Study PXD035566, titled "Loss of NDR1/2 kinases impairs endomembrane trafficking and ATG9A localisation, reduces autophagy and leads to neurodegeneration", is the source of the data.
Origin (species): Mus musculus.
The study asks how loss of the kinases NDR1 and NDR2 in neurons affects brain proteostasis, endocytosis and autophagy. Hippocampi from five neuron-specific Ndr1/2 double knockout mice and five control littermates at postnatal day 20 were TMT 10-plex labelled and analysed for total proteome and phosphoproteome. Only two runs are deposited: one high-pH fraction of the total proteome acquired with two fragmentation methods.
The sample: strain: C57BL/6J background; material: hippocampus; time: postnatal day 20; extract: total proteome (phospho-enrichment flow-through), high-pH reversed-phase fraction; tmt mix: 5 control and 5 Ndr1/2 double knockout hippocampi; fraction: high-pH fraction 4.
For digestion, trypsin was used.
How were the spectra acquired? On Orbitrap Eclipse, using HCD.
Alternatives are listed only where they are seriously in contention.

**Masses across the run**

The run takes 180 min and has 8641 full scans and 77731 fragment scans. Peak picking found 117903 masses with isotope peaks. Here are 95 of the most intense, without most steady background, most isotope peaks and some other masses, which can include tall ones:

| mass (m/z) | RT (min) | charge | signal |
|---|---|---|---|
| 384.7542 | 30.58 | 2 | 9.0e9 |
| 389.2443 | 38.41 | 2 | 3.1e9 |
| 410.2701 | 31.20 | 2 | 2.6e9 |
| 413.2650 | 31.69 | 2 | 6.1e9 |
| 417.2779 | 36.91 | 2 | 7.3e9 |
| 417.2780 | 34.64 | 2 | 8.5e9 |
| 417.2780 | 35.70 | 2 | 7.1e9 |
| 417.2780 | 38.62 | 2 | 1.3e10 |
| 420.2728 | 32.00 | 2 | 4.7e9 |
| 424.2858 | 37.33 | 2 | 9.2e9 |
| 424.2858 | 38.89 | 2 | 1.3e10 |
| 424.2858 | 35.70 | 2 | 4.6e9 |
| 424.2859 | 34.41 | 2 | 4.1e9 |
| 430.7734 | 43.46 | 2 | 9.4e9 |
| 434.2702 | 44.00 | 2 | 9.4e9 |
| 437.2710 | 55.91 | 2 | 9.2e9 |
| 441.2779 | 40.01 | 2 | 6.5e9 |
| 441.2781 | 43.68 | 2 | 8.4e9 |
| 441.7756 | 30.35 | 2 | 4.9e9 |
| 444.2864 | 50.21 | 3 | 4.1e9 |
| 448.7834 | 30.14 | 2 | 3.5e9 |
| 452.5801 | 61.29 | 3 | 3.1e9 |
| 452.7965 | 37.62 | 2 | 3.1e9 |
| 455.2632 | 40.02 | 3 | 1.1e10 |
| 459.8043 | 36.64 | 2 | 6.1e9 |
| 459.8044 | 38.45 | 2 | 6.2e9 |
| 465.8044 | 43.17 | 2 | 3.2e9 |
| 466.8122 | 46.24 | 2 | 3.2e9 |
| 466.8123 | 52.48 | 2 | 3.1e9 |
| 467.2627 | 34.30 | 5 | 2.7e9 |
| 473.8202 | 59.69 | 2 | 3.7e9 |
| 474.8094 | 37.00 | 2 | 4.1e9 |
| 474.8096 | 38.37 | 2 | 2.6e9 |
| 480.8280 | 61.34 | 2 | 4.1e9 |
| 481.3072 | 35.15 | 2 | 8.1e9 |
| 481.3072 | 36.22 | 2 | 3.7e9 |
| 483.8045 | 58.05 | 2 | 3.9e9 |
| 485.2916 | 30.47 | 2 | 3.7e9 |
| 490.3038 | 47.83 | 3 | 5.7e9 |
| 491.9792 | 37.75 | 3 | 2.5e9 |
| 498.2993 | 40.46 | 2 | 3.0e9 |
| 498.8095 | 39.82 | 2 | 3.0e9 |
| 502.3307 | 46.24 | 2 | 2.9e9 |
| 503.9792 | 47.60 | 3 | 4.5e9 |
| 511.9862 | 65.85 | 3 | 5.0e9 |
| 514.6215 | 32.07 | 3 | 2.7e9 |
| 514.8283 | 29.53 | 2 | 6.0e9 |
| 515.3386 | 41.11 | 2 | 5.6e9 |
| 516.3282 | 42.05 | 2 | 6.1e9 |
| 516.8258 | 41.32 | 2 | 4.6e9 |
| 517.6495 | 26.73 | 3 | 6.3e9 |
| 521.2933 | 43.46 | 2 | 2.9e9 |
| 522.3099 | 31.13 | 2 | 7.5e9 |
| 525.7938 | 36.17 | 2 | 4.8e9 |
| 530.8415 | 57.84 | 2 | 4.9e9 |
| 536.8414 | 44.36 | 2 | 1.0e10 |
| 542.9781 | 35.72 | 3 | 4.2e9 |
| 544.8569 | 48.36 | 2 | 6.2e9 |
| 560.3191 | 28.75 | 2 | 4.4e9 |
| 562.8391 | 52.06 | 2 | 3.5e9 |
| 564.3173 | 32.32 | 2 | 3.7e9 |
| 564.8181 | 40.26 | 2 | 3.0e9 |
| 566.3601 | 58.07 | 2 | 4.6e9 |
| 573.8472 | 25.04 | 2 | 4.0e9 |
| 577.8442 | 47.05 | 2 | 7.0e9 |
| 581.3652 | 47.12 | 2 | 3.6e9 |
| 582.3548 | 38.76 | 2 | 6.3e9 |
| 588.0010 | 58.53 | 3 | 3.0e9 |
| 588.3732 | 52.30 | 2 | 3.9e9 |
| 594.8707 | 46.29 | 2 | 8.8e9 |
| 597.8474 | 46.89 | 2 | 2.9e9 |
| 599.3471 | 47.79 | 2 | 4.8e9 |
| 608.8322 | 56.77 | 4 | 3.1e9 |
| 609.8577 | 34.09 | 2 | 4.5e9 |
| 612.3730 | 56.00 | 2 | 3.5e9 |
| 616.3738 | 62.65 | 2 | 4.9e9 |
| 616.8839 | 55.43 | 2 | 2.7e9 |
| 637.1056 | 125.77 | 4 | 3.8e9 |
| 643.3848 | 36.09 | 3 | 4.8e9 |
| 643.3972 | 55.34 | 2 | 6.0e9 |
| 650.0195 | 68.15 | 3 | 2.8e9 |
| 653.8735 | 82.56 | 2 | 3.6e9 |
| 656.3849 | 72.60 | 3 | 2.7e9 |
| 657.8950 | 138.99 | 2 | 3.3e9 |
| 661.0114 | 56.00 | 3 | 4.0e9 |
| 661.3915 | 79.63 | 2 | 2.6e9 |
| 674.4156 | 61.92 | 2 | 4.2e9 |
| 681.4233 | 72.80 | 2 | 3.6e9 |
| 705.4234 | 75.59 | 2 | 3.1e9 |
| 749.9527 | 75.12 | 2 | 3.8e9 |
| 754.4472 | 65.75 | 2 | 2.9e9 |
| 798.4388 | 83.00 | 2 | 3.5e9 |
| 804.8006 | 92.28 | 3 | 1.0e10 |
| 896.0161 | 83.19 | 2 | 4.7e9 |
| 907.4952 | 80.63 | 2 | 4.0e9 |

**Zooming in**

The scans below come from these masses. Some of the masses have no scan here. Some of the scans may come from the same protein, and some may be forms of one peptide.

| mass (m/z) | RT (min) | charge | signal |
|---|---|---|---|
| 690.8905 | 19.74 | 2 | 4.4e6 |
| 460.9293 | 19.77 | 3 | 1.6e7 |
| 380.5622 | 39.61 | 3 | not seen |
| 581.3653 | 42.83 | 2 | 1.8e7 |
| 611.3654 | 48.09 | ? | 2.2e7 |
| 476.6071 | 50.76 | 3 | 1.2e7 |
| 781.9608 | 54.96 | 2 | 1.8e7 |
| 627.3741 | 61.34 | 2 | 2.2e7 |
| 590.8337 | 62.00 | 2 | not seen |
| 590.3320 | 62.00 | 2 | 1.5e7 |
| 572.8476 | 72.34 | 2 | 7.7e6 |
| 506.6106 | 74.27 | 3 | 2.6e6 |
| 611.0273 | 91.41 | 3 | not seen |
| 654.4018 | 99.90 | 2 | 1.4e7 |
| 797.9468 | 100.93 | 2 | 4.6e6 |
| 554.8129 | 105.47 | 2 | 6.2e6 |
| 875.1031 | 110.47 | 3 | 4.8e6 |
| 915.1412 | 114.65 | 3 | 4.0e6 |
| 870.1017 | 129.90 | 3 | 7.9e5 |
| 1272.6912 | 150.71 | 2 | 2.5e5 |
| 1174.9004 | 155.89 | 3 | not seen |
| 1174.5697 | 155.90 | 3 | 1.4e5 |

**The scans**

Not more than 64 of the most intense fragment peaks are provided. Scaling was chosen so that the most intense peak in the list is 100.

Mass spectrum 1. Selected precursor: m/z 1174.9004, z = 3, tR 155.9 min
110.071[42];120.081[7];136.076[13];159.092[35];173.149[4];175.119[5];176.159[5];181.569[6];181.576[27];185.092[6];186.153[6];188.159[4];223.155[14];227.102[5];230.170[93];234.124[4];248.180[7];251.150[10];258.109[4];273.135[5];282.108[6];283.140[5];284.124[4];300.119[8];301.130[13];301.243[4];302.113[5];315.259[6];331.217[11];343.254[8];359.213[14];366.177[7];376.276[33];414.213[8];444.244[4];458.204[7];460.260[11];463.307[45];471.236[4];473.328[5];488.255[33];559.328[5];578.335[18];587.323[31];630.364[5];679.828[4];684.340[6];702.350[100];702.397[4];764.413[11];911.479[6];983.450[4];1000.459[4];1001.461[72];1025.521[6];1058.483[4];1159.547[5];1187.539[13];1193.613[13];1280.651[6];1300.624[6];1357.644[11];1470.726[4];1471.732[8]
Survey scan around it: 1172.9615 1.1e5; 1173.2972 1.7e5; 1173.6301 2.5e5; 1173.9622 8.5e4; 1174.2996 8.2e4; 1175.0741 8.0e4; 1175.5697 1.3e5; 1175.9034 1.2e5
Candidate: [TMT6plex]-EEVDPSDWIGLYHIDENSPANFWDSK[TMT6plex] picked at isotope +1
Confidence: 98%
Interpreted peaks:
  376.276 y1
  463.307 y2
  578.335 y3
  764.413 y4
  911.479 y5
  1025.521 y6
  1193.613 y8
  1280.651 y9
  359.213 b1
  488.255 b2
  587.323 b3
  702.350 b4
  1001.461 b7
  1187.539 b8
  1300.624 b9
  1357.644 b10
  1470.726 b11
  223.155 y2-H2O^2
  684.340 b4-H2O
  983.450 b7-H2O
  331.217 a1
  460.260 a2
  559.328 a3
  1159.547 a8
  185.092 int(PS)
  251.150 int(HI)
  273.135 int(YH-CO)
  282.108 int(DPS-H2O)
  283.140 int(PAN)
  300.119 int(DPS)
  301.130 int(YH)
  302.113 int(DW)
  366.177 int(HID)
  414.213 int(LYH)
  471.236 int(GLYH)
  110.071 H immonium
  120.081 F immonium
  136.076 Y immonium
  159.092 W immonium
  230.170 cleaved tag
  1471.732 b11 13C

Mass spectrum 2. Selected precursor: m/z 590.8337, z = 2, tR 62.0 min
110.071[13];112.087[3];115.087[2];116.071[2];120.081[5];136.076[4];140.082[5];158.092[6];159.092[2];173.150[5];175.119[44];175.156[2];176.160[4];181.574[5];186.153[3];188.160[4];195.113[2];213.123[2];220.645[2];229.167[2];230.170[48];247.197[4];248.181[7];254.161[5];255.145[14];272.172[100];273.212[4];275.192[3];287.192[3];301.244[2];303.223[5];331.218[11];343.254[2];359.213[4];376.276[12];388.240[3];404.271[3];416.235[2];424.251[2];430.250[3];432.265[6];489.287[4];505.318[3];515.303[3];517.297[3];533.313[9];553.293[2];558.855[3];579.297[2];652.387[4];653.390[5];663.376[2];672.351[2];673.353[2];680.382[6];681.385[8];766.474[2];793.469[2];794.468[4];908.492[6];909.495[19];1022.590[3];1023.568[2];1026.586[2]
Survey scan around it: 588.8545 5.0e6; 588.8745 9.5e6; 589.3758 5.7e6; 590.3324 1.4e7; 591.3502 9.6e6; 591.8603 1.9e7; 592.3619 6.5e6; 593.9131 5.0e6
Candidate: [TMT6plex]-TTTFIDPR picked at isotope +1
Confidence: 99%
Interpreted peaks:
  175.119 y1
  272.172 y2
  331.218 b1
  432.265 b2
  533.313 b3
  680.382 b4
  793.469 b5
  908.492 b6
  158.092 y1-NH3
  254.161 y2-H2O
  255.145 y2-NH3
  515.303 b3-H2O
  303.223 a1
  404.271 a2
  505.318 a3
  652.387 a4
  112.087 R-NH3 immonium
  120.081 F immonium
  230.170 cleaved tag
  653.390 a4 13C
  681.385 b4 13C
  794.468 b5 13C
  909.495 b6 13C

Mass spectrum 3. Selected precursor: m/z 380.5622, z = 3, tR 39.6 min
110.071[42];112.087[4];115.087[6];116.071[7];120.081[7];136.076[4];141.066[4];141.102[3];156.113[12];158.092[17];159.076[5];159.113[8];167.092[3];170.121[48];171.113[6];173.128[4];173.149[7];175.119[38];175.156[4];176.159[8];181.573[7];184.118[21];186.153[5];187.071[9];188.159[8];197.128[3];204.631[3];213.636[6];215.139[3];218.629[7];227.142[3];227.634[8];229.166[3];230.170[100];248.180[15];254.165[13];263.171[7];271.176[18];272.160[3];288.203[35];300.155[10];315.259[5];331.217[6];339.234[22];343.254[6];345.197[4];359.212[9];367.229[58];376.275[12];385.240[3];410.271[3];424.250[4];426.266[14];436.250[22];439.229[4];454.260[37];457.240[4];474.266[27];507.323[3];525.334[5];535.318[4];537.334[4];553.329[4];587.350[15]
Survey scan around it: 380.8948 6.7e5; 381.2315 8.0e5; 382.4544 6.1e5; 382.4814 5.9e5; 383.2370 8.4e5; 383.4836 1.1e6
Candidate: [TMT6plex]-HSVIGELR
Confidence: 98%
Interpreted peaks:
  175.119 y1
  288.203 y2
  474.266 y4
  587.350 y5
  367.229 b1
  184.118 b1^2
  454.260 b2
  227.634 b2^2
  553.329 b3
  158.092 y1-NH3
  271.176 y2-NH3
  457.240 y4-NH3
  436.250 b2-H2O
  218.629 b2-H2O^2
  535.318 b3-H2O
  339.234 a1
  426.266 a2
  525.334 a3
  159.076 int(GE-CO)
  171.113 int(IG)
  187.071 int(GE)
  300.155 int(IGE)
  110.071 H immonium
  112.087 R-NH3 immonium
  230.170 cleaved tag

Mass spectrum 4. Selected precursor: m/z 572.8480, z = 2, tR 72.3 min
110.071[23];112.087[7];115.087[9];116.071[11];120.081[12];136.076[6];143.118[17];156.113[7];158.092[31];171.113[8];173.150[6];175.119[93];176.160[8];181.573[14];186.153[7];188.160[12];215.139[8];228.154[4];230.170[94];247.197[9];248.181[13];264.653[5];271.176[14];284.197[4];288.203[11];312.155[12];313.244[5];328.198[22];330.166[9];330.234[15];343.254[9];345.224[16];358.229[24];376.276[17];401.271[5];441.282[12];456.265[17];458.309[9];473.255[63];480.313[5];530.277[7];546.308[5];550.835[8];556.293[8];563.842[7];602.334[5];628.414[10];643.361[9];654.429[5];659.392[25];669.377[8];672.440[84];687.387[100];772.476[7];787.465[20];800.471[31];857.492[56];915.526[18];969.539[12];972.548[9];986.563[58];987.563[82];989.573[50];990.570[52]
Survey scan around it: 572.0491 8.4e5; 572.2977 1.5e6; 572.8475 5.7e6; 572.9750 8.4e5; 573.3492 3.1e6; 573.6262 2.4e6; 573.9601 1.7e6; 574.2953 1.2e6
Candidate: [TMT6plex]-QDTLIGLR
Confidence: 99%
Interpreted peaks:
  175.119 y1
  288.203 y2
  345.224 y3
  458.309 y4
  672.440 y6
  787.465 y7
  358.229 b1
  473.255 b2
  687.387 b4
  800.471 b5
  857.492 b6
  158.092 y1-NH3
  271.176 y2-NH3
  328.198 y3-NH3
  441.282 y4-NH3
  654.429 y6-H2O
  556.293 b3-H2O
  669.377 b4-H2O
  330.234 a1
  546.308 a3
  659.392 a4
  772.476 a5
  563.842 parent-H2O^2
  143.118 int(IG-CO)
  171.113 int(IG)
  215.139 int(TL)
  284.197 int(LIG)
  312.155 int(DTL-H2O)
  330.166 int(DTL)
  112.087 R-NH3 immonium
  230.170 cleaved tag

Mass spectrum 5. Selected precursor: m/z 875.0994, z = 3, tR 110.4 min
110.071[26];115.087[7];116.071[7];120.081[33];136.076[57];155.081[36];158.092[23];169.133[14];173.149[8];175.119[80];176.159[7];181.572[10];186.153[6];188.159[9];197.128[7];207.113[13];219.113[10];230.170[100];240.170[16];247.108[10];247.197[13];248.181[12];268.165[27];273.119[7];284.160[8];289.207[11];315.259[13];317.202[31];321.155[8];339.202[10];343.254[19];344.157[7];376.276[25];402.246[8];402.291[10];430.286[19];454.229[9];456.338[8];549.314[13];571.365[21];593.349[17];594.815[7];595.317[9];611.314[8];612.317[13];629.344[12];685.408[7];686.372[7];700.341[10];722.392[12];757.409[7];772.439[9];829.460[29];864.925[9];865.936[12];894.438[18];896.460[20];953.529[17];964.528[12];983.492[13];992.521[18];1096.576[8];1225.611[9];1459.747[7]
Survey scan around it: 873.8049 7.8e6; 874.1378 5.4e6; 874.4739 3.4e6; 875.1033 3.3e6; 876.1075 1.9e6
Candidate: [TMT6plex]-IIDGGSGYLC[Carbamidomethyl]EM[Oxidation]EPVAHFGLGR
Confidence: 99%
Interpreted peaks:
  175.119 y1
  402.246 y4
  549.314 y5
  686.372 y6
  757.409 y7
  953.529 y9
  343.254 b1
  456.338 b2
  571.365 b3
  685.408 b5
  772.439 b6
  829.460 b7
  992.521 b8
  158.092 y1-NH3
  315.259 a1
  964.528 a8
  268.165 int(PVA)
  110.071 H immonium
  120.081 F immonium
  136.076 Y immonium
  230.170 cleaved tag

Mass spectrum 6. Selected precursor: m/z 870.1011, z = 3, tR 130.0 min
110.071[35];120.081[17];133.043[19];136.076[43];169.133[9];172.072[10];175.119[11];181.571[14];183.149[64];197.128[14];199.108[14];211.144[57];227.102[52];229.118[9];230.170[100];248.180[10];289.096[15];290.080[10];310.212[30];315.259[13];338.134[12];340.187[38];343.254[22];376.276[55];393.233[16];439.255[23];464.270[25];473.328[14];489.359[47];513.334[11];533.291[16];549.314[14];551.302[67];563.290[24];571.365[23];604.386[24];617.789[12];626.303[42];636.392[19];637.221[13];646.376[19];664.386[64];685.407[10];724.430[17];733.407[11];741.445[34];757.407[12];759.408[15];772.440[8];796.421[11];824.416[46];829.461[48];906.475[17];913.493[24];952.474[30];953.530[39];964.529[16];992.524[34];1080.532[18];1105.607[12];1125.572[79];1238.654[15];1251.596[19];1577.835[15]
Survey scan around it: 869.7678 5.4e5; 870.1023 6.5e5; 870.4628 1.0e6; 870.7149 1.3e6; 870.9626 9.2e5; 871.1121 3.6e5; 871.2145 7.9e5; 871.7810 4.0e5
Candidate: [TMT6plex]-IIDGGSGYLC[Carbamidomethyl]EMEPVAHFGLGR picked at isotope +1
Confidence: 99%
Interpreted peaks:
  175.119 y1
  549.314 y5
  757.407 y7
  953.530 y9
  343.254 b1
  571.365 b3
  685.407 b5
  772.440 b6
  829.461 b7
  992.524 b8
  1105.607 b9
  315.259 a1
  964.529 a8
  110.071 H immonium
  120.081 F immonium
  133.043 C(cam) immonium
  136.076 Y immonium
  230.170 cleaved tag

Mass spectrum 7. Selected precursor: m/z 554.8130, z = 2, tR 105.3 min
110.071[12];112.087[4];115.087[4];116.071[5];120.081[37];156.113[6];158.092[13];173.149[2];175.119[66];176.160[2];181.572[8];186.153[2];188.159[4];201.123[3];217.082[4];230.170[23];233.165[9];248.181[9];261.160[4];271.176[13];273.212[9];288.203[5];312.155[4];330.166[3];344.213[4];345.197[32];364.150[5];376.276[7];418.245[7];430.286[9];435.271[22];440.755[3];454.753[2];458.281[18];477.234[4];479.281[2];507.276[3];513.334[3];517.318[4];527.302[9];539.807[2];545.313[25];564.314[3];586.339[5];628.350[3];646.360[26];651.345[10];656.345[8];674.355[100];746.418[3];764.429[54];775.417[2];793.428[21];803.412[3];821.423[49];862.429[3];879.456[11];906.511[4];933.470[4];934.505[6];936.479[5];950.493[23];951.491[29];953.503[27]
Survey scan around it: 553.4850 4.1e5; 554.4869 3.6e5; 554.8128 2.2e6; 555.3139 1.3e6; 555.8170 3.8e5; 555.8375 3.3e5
Candidate: [TMT6plex]-DLSEFLR
Confidence: 99%
Interpreted peaks:
  175.119 y1
  288.203 y2
  435.271 y3
  564.314 y4
  651.345 y5
  764.429 y6
  345.197 b1
  458.281 b2
  545.313 b3
  674.355 b4
  821.423 b5
  934.505 b6
  158.092 y1-NH3
  271.176 y2-NH3
  418.245 y3-NH3
  746.418 y6-H2O
  527.302 b3-H2O
  656.345 b4-H2O
  803.412 b5-H2O
  430.286 a2
  517.318 a3
  646.360 a4
  793.428 a5
  906.511 a6
  201.123 int(LS)
  217.082 int(SE)
  233.165 int(FL-CO)
  261.160 int(FL)
  312.155 int(LSE-H2O)
  330.166 int(LSE)
  364.150 int(SEF)
  477.234 int(LSEF)
  112.087 R-NH3 immonium
  120.081 F immonium
  230.170 cleaved tag

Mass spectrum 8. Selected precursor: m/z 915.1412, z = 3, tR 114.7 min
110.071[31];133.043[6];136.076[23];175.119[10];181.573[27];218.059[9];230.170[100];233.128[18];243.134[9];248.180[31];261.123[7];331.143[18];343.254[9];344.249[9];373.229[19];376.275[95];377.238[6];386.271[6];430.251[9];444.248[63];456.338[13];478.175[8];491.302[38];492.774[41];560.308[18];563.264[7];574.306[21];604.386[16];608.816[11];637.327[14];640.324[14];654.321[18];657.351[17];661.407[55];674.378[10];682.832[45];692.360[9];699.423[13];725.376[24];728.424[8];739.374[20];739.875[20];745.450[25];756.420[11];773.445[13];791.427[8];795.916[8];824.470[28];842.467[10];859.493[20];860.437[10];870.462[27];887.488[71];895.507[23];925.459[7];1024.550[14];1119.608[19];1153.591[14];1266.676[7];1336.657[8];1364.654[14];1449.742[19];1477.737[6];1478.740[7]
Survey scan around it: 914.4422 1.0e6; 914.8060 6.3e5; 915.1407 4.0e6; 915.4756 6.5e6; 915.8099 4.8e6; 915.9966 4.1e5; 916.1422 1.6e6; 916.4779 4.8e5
Candidate: [TMT6plex]-RSGSGVNPYC[Carbamidomethyl]GLIEEAYGLDK[TMT6plex]
Confidence: 99%
Interpreted peaks:
  376.275 y1
  491.302 y2
  604.386 y3
  661.407 y4
  824.470 y5
  895.507 y6
  1024.550 y7
  1153.591 y8
  1266.676 y9
  386.271 b1
  674.378 b5
  773.445 b6
  887.488 b7
  444.248 b7^2
  492.774 b8^2
  574.306 b9^2
  654.321 b10^2
  1364.654 b11
  682.832 b11^2
  1477.737 b12
  739.374 b12^2
  795.916 b13^2
  860.437 b14^2
  657.351 b5-NH3
  756.420 b6-NH3
  870.462 b7-NH3
  745.450 a6
  859.493 a7
  1336.657 a11
  1449.742 a12
  218.059 int(C[Carbamidomethyl]G)
  233.128 int(PY-CO)
  243.134 int(IE)
  261.123 int(PY)
  331.143 int(C[Carbamidomethyl]GL)
  478.175 int(PYC[Carbamidomethyl]G)
  133.043 C(cam) immonium
  136.076 Y immonium
  230.170 cleaved tag
  739.875 b12^2 13C
  1478.740 b12 13C

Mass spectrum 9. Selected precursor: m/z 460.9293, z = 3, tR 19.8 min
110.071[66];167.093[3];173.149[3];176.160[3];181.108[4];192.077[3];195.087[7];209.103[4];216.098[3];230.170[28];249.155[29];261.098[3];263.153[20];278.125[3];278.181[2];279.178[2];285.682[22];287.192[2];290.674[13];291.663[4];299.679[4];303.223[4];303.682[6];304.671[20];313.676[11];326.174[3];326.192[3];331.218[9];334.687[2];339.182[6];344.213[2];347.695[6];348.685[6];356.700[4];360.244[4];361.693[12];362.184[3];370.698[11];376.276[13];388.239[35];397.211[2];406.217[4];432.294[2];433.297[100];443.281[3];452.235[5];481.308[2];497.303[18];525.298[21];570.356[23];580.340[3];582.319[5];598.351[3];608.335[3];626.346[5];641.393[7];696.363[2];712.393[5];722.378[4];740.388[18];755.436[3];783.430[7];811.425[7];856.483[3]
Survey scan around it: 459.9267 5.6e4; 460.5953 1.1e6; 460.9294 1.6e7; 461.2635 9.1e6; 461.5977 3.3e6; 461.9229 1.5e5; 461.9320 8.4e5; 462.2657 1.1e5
Candidate: [TMT6plex]-TGHTNAHGK[TMT6plex]
Confidence: 99%
Interpreted peaks:
  376.276 y1
  433.297 y2
  570.356 y3
  285.682 y3^2
  641.393 y4
  755.436 y5
  856.483 y6
  331.218 b1
  388.239 b2
  525.298 b3
  263.153 b3^2
  626.346 b4
  313.676 b4^2
  740.388 b5
  370.698 b5^2
  811.425 b6
  406.217 b6^2
  608.335 b4-H2O
  304.671 b4-H2O^2
  722.378 b5-H2O
  361.693 b5-H2O^2
  362.184 b5-NH3^2
  397.211 b6-H2O^2
  303.223 a1
  360.244 a2
  497.303 a3
  598.351 a4
  712.393 a5
  783.430 a6
  167.093 int(GH-CO)
  181.108 int(AH-CO)
  195.087 int(GH)
  209.103 int(AH)
  216.098 int(TN)
  110.071 H immonium
  230.170 cleaved tag

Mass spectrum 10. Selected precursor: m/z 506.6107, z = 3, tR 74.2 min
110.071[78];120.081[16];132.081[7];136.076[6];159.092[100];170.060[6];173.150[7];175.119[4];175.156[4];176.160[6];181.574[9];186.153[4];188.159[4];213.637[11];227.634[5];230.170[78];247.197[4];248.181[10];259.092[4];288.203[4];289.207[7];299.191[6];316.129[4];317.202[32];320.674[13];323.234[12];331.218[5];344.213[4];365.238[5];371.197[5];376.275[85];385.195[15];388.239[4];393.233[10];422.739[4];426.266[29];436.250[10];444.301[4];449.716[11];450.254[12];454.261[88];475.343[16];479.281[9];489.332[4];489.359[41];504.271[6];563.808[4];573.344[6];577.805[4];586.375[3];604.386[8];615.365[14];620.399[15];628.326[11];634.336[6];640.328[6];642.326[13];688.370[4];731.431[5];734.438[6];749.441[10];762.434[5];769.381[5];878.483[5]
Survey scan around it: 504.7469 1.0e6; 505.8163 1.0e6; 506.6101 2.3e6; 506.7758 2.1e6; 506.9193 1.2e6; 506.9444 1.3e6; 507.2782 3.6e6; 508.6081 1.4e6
Candidate: [TMT6plex]-SHWEEMLK[TMT6plex]
Confidence: 99%
Interpreted peaks:
  376.275 y1
  489.359 y2
  620.399 y3
  749.441 y4
  878.483 y5
  317.202 b1
  454.261 b2
  227.634 b2^2
  320.674 b3^2
  769.381 b4
  385.195 b4^2
  449.716 b5^2
  731.431 y4-H2O
  436.250 b2-H2O
  289.207 a1
  426.266 a2
  259.092 int(EE)
  316.129 int(WE)
  110.071 H immonium
  159.092 W immonium
  230.170 cleaved tag

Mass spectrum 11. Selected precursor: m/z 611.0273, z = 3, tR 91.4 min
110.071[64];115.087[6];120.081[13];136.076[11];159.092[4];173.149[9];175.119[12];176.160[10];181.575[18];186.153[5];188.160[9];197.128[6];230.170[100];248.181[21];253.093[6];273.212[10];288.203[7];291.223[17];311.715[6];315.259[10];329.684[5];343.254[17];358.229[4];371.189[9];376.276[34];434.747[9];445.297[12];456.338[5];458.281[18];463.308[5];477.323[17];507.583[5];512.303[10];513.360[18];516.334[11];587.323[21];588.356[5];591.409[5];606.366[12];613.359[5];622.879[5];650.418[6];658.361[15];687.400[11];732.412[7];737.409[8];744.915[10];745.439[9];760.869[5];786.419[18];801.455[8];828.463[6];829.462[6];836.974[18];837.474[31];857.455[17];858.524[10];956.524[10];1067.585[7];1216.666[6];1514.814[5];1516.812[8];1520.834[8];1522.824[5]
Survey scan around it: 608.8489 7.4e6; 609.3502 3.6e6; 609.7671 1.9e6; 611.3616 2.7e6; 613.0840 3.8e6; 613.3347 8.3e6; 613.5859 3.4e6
Candidate: [TMT6plex]-LDEAQAVLRETK[TMT6plex]
Confidence: 99%
Interpreted peaks:
  376.276 y1
  477.323 y2
  606.366 y3
  622.879 y9^2
  687.400 y10^2
  744.915 y11^2
  343.254 b1
  458.281 b2
  587.323 b3
  658.361 b4
  786.419 b5
  857.455 b6
  956.524 b7
  613.359 b9^2
  588.356 y3-H2O
  745.439 y4-NH3
  858.524 y5-NH3
  315.259 a1
  829.462 a6
  230.170 cleaved tag

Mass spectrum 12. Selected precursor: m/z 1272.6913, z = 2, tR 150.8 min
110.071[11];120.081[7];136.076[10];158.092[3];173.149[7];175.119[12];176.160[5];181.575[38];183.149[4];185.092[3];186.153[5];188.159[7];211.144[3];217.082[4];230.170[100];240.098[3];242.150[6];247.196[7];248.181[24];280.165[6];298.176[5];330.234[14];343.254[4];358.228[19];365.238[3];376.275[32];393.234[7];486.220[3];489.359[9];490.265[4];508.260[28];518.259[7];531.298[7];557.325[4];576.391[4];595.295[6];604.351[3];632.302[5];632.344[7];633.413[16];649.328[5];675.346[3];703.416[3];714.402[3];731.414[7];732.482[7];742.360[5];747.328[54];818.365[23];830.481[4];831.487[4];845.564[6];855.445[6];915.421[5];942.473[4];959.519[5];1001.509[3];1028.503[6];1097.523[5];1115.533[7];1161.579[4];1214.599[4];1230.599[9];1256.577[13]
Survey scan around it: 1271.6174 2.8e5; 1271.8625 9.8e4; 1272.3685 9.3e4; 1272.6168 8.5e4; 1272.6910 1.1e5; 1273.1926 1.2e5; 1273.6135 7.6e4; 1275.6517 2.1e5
Candidate: [TMT6plex]-QC[Carbamidomethyl]NDAPISVLQEDIVGSLK[TMT6plex]
Confidence: 99%
Interpreted peaks:
  376.275 y1
  489.359 y2
  576.391 y3
  633.413 y4
  732.482 y5
  845.564 y6
  358.228 b1
  518.259 b2
  632.302 b3
  747.328 b4
  818.365 b5
  915.421 b6
  1028.503 b7
  1115.533 b8
  1214.599 b9
  1097.523 b8-H2O
  330.234 a1
  490.265 a2
  280.165 int(PIS-H2O)
  298.176 int(PIS)
  486.220 int(LQED)
  230.170 cleaved tag

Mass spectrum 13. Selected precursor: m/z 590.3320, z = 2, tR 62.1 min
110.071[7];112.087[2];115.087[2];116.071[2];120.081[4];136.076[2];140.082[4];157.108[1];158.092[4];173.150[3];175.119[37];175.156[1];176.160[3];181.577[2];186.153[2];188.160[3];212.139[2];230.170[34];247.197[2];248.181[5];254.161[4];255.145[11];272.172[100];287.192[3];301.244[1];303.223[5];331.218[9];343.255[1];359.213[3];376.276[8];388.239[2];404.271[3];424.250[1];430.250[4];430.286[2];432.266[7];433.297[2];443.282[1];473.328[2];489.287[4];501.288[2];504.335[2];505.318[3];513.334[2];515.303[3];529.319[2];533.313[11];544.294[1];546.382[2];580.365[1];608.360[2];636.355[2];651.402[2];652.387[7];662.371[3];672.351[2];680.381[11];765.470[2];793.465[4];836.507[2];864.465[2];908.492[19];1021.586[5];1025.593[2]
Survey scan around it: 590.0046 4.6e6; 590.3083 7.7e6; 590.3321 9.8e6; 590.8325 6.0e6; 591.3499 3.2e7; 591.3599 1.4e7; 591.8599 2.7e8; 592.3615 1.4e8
Candidate: [TMT6plex]-TTTFIDPR
Confidence: 99%
Interpreted peaks:
  175.119 y1
  272.172 y2
  331.218 b1
  432.266 b2
  533.313 b3
  680.381 b4
  793.465 b5
  908.492 b6
  157.108 y1-H2O
  158.092 y1-NH3
  254.161 y2-H2O
  255.145 y2-NH3
  515.303 b3-H2O
  662.371 b4-H2O
  303.223 a1
  404.271 a2
  505.318 a3
  652.387 a4
  765.470 a5
  112.087 R-NH3 immonium
  120.081 F immonium
  230.170 cleaved tag

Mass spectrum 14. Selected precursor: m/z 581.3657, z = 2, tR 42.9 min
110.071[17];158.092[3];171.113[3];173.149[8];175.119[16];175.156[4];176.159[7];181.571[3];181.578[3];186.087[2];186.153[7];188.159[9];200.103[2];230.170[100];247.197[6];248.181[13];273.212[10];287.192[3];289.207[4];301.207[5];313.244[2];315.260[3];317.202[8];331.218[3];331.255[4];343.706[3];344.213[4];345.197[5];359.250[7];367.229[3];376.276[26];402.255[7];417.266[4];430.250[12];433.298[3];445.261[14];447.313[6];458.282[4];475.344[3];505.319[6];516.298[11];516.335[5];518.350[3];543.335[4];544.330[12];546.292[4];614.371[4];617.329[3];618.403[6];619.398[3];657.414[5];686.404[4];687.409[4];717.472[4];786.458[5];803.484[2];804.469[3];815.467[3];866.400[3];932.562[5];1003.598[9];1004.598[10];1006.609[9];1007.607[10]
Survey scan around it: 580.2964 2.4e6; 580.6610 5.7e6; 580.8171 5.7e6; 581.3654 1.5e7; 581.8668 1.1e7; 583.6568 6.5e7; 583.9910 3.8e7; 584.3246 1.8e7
Candidate: [TMT6plex]-AEIATAK[TMT6plex]
Confidence: 98%
Interpreted peaks:
  376.276 y1
  447.313 y2
  619.398 y4
  301.207 b1
  430.250 b2
  543.335 b3
  614.371 b4
  786.458 b6
  359.250 y1-NH3
  273.212 a1
  402.255 a2
  230.170 cleaved tag

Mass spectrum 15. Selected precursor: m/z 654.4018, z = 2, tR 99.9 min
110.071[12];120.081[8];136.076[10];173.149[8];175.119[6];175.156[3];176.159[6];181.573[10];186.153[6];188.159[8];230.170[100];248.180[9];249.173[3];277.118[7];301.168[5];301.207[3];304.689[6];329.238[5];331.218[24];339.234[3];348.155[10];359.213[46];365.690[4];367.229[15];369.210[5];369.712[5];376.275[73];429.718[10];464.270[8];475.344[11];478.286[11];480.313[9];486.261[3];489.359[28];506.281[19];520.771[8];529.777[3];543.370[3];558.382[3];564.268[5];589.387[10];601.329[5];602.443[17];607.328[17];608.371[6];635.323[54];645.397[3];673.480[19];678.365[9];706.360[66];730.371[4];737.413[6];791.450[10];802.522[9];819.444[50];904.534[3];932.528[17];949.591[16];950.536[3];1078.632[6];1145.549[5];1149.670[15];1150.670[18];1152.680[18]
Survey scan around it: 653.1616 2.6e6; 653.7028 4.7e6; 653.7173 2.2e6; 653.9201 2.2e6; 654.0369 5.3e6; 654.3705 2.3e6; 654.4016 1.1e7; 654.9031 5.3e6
Candidate: [TMT6plex]-EFEALIK[TMT6plex]
Confidence: 99%
Interpreted peaks:
  376.275 y1
  489.359 y2
  602.443 y3
  673.480 y4
  802.522 y5
  949.591 y6
  359.213 b1
  506.281 b2
  635.323 b3
  706.360 b4
  819.444 b5
  932.528 b6
  331.218 a1
  478.286 a2
  607.328 a3
  678.365 a4
  791.450 a5
  904.534 a6
  645.397 parent-H2O^2
  277.118 int(FE)
  348.155 int(FEA)
  120.081 F immonium
  230.170 cleaved tag

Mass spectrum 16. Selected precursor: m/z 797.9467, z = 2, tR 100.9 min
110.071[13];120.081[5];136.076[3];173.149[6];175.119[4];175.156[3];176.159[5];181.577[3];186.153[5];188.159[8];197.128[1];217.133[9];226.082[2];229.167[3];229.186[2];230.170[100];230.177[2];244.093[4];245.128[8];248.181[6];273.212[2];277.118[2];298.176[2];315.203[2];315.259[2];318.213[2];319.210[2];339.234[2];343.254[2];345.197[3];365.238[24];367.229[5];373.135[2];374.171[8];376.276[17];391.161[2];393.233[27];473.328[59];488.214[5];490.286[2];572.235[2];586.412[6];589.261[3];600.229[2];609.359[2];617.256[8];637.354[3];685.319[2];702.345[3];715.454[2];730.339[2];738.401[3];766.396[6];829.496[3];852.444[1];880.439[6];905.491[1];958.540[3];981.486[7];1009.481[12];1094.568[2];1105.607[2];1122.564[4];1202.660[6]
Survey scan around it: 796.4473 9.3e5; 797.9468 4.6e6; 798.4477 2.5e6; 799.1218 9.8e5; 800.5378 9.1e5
Candidate: [TMT6plex]-YPFENELPK[TMT6plex]
Confidence: 99%
Interpreted peaks:
  376.276 y1
  473.328 y2
  586.412 y3
  715.454 y4
  829.496 y5
  958.540 y6
  1105.607 y7
  1202.660 y8
  393.233 b1
  490.286 b2
  637.354 b3
  766.396 b4
  880.439 b5
  1009.481 b6
  1122.564 b7
  365.238 a1
  609.359 a3
  738.401 a4
  852.444 a5
  981.486 a6
  1094.568 a7
  217.133 int(PF-CO)
  226.082 int(EN-H2O)
  244.093 int(EN)
  245.128 int(PF)
  277.118 int(FE)
  373.135 int(ENE)
  374.171 int(PFE)
  391.161 int(FEN)
  488.214 int(PFEN)
  617.256 int(PFENE)
  730.339 int(PFENEL)
  120.081 F immonium
  136.076 Y immonium
  230.170 cleaved tag

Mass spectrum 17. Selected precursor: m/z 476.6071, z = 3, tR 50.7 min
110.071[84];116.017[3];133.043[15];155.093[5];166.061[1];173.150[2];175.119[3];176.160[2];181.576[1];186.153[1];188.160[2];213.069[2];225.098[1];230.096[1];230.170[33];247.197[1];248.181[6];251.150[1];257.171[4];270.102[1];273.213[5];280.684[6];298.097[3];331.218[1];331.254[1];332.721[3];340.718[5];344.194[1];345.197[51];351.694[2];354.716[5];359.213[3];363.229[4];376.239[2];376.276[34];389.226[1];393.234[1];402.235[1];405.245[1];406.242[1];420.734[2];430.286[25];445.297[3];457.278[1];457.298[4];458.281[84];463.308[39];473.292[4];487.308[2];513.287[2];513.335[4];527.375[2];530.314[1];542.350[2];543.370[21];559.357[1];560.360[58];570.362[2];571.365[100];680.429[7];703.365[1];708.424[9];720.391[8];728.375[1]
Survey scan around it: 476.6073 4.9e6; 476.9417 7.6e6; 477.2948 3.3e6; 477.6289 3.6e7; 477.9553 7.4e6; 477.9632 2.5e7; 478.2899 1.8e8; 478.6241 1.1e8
Candidate: [TMT6plex]-DLLHC[Carbamidomethyl]PSK[TMT6plex]
Confidence: 99%
Interpreted peaks:
  376.276 y1
  463.308 y2
  560.360 y3
  280.684 y3^2
  720.391 y4
  345.197 b1
  458.281 b2
  571.365 b3
  708.424 b4
  354.716 b4^2
  445.297 y2-H2O
  542.350 y3-H2O
  703.365 y4-NH3
  351.694 y4-H2O^2
  430.286 a2
  543.370 a3
  680.429 a4
  251.150 int(LH)
  270.102 int(HC[Carbamidomethyl]-CO)
  298.097 int(HC[Carbamidomethyl])
  110.071 H immonium
  133.043 C(cam) immonium
  230.170 cleaved tag

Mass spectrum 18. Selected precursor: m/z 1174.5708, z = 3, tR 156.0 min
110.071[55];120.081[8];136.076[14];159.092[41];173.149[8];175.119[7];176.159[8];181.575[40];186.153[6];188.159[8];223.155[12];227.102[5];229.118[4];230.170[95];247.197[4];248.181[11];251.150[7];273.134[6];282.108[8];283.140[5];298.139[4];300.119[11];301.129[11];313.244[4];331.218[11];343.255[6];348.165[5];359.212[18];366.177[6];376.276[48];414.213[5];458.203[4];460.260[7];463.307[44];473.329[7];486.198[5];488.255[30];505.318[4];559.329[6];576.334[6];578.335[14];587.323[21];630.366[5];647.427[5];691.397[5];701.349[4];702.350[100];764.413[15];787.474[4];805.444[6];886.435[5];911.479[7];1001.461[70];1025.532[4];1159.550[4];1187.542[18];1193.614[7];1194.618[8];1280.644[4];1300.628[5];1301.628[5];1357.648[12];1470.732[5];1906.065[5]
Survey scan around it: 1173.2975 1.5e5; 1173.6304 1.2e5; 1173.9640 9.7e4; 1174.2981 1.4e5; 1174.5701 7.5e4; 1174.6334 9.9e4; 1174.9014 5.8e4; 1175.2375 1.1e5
Candidate: [TMT6plex]-EEVDPSDWIGLYHIDENSPANFWDSK[TMT6plex]
Confidence: 99%
Interpreted peaks:
  376.276 y1
  463.307 y2
  578.335 y3
  764.413 y4
  911.479 y5
  1025.532 y6
  1193.614 y8
  1280.644 y9
  359.212 b1
  488.255 b2
  587.323 b3
  702.350 b4
  886.435 b6
  1001.461 b7
  1187.542 b8
  1300.628 b9
  1357.648 b10
  1470.732 b11
  223.155 y2-H2O^2
  331.218 a1
  460.260 a2
  559.329 a3
  1159.550 a8
  229.118 int(EV)
  251.150 int(HI)
  273.134 int(YH-CO)
  282.108 int(DPS-H2O)
  283.140 int(PAN)
  300.119 int(DPS)
  301.129 int(YH)
  366.177 int(HID)
  414.213 int(LYH)
  486.198 int(PSDW)
  110.071 H immonium
  120.081 F immonium
  136.076 Y immonium
  159.092 W immonium
  230.170 cleaved tag
  1194.618 y8 13C
  1301.628 b9 13C

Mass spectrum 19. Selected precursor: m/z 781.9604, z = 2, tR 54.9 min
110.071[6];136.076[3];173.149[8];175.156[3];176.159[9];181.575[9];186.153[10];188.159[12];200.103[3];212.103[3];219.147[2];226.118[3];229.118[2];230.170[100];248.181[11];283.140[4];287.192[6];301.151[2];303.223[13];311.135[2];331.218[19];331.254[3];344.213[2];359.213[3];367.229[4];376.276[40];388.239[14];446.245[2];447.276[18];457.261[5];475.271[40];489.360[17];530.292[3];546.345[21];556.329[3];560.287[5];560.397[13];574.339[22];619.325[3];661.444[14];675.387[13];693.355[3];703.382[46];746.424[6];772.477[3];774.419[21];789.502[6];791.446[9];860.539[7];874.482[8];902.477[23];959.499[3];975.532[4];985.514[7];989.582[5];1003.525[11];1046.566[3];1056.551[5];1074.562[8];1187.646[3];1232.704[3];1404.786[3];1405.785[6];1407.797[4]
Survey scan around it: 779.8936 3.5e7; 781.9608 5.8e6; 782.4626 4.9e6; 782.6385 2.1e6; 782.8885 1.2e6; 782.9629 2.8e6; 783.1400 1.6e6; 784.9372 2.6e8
Candidate: [TMT6plex]-TGSVEAQTALK[TMT6plex]
Confidence: 99%
Interpreted peaks:
  376.276 y1
  489.360 y2
  560.397 y3
  661.444 y4
  789.502 y5
  860.539 y6
  989.582 y7
  1232.704 y10
  331.218 b1
  388.239 b2
  475.271 b3
  574.339 b4
  703.382 b5
  774.419 b6
  902.477 b7
  1003.525 b8
  1074.562 b9
  1187.646 b10
  772.477 y5-NH3
  457.261 b3-H2O
  556.329 b4-H2O
  985.514 b8-H2O
  1056.551 b9-H2O
  303.223 a1
  447.276 a3
  546.345 a4
  675.387 a5
  746.424 a6
  874.482 a7
  975.532 a8
  1046.566 a9
  200.103 int(AQ)
  229.118 int(VE)
  283.140 int(AQT-H2O)
  301.151 int(AQT)
  230.170 cleaved tag

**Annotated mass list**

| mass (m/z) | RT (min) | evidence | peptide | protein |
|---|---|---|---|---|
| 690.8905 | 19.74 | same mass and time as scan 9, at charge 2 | [TMT6plex]-TGHTNAHGK[TMT6plex] | Cpd |
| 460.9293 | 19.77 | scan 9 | [TMT6plex]-TGHTNAHGK[TMT6plex] | Cpd |
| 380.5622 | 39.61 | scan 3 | [TMT6plex]-HSVIGELR | Syt13 |
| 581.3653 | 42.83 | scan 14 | [TMT6plex]-AEIATAK[TMT6plex] | Wwc1 |
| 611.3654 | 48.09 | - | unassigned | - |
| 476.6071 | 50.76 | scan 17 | [TMT6plex]-DLLHC[Carbamidomethyl]PSK[TMT6plex] | Atg5 |
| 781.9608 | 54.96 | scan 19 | [TMT6plex]-TGSVEAQTALK[TMT6plex] | Syt13 |
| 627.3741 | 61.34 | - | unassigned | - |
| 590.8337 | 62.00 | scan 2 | [TMT6plex]-TTTFIDPR picked at isotope +1 | Hecw2 |
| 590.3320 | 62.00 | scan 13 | [TMT6plex]-TTTFIDPR | Hecw2 |
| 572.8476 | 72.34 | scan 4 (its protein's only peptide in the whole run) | [TMT6plex]-QDTLIGLR | Rufy2 (rests on one peptide) |
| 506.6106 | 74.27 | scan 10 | [TMT6plex]-SHWEEMLK[TMT6plex] | Syt13 |
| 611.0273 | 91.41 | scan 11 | [TMT6plex]-LDEAQAVLRETK[TMT6plex] | Wwc1 |
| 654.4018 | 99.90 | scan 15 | [TMT6plex]-EFEALIK[TMT6plex] | Cpd |
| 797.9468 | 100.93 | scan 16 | [TMT6plex]-YPFENELPK[TMT6plex] | Cpd |
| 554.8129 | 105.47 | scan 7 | [TMT6plex]-DLSEFLR | Cpd |
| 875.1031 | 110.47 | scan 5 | [TMT6plex]-IIDGGSGYLC[Carbamidomethyl]EM[Oxidation]EPVAHFGLGR | Crtac1 |
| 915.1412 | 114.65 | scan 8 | [TMT6plex]-RSGSGVNPYC[Carbamidomethyl]GLIEEAYGLDK[TMT6plex] | Kpna6 |
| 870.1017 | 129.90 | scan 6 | [TMT6plex]-IIDGGSGYLC[Carbamidomethyl]EMEPVAHFGLGR picked at isotope +1 | Crtac1 |
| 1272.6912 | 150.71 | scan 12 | [TMT6plex]-QC[Carbamidomethyl]NDAPISVLQEDIVGSLK[TMT6plex] | Nipbl |
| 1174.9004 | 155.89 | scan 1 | [TMT6plex]-EEVDPSDWIGLYHIDENSPANFWDSK[TMT6plex] picked at isotope +1 | Hecw2 |
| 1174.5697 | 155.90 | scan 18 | [TMT6plex]-EEVDPSDWIGLYHIDENSPANFWDSK[TMT6plex] | Hecw2 |

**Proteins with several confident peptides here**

- Scans 1, 2, 13 and 18: 2 peptides of E3 ubiquitin-protein ligase HECW2 (Hecw2, Q6I6G8). These scans cover residues 84-109 and 1016-1023 of its 1578 residues.
- Scans 3, 10 and 19: 3 peptides of Synaptotagmin-13 (Syt13, Q9EQT6). These scans cover residues 203-213, 252-259 and 405-412 of its 426 residues.
- Scans 7, 9, 15 and 16: 4 peptides of Carboxypeptidase D (Cpd, O89001). These scans cover residues 767-775, 900-906, 935-941 and 1050-1058 of its 1377 residues.
- Scans 11 and 14: 2 peptides of Protein KIBRA (Wwc1, Q5SXA9). These scans cover residues 162-168 and 211-222 of its 1104 residues.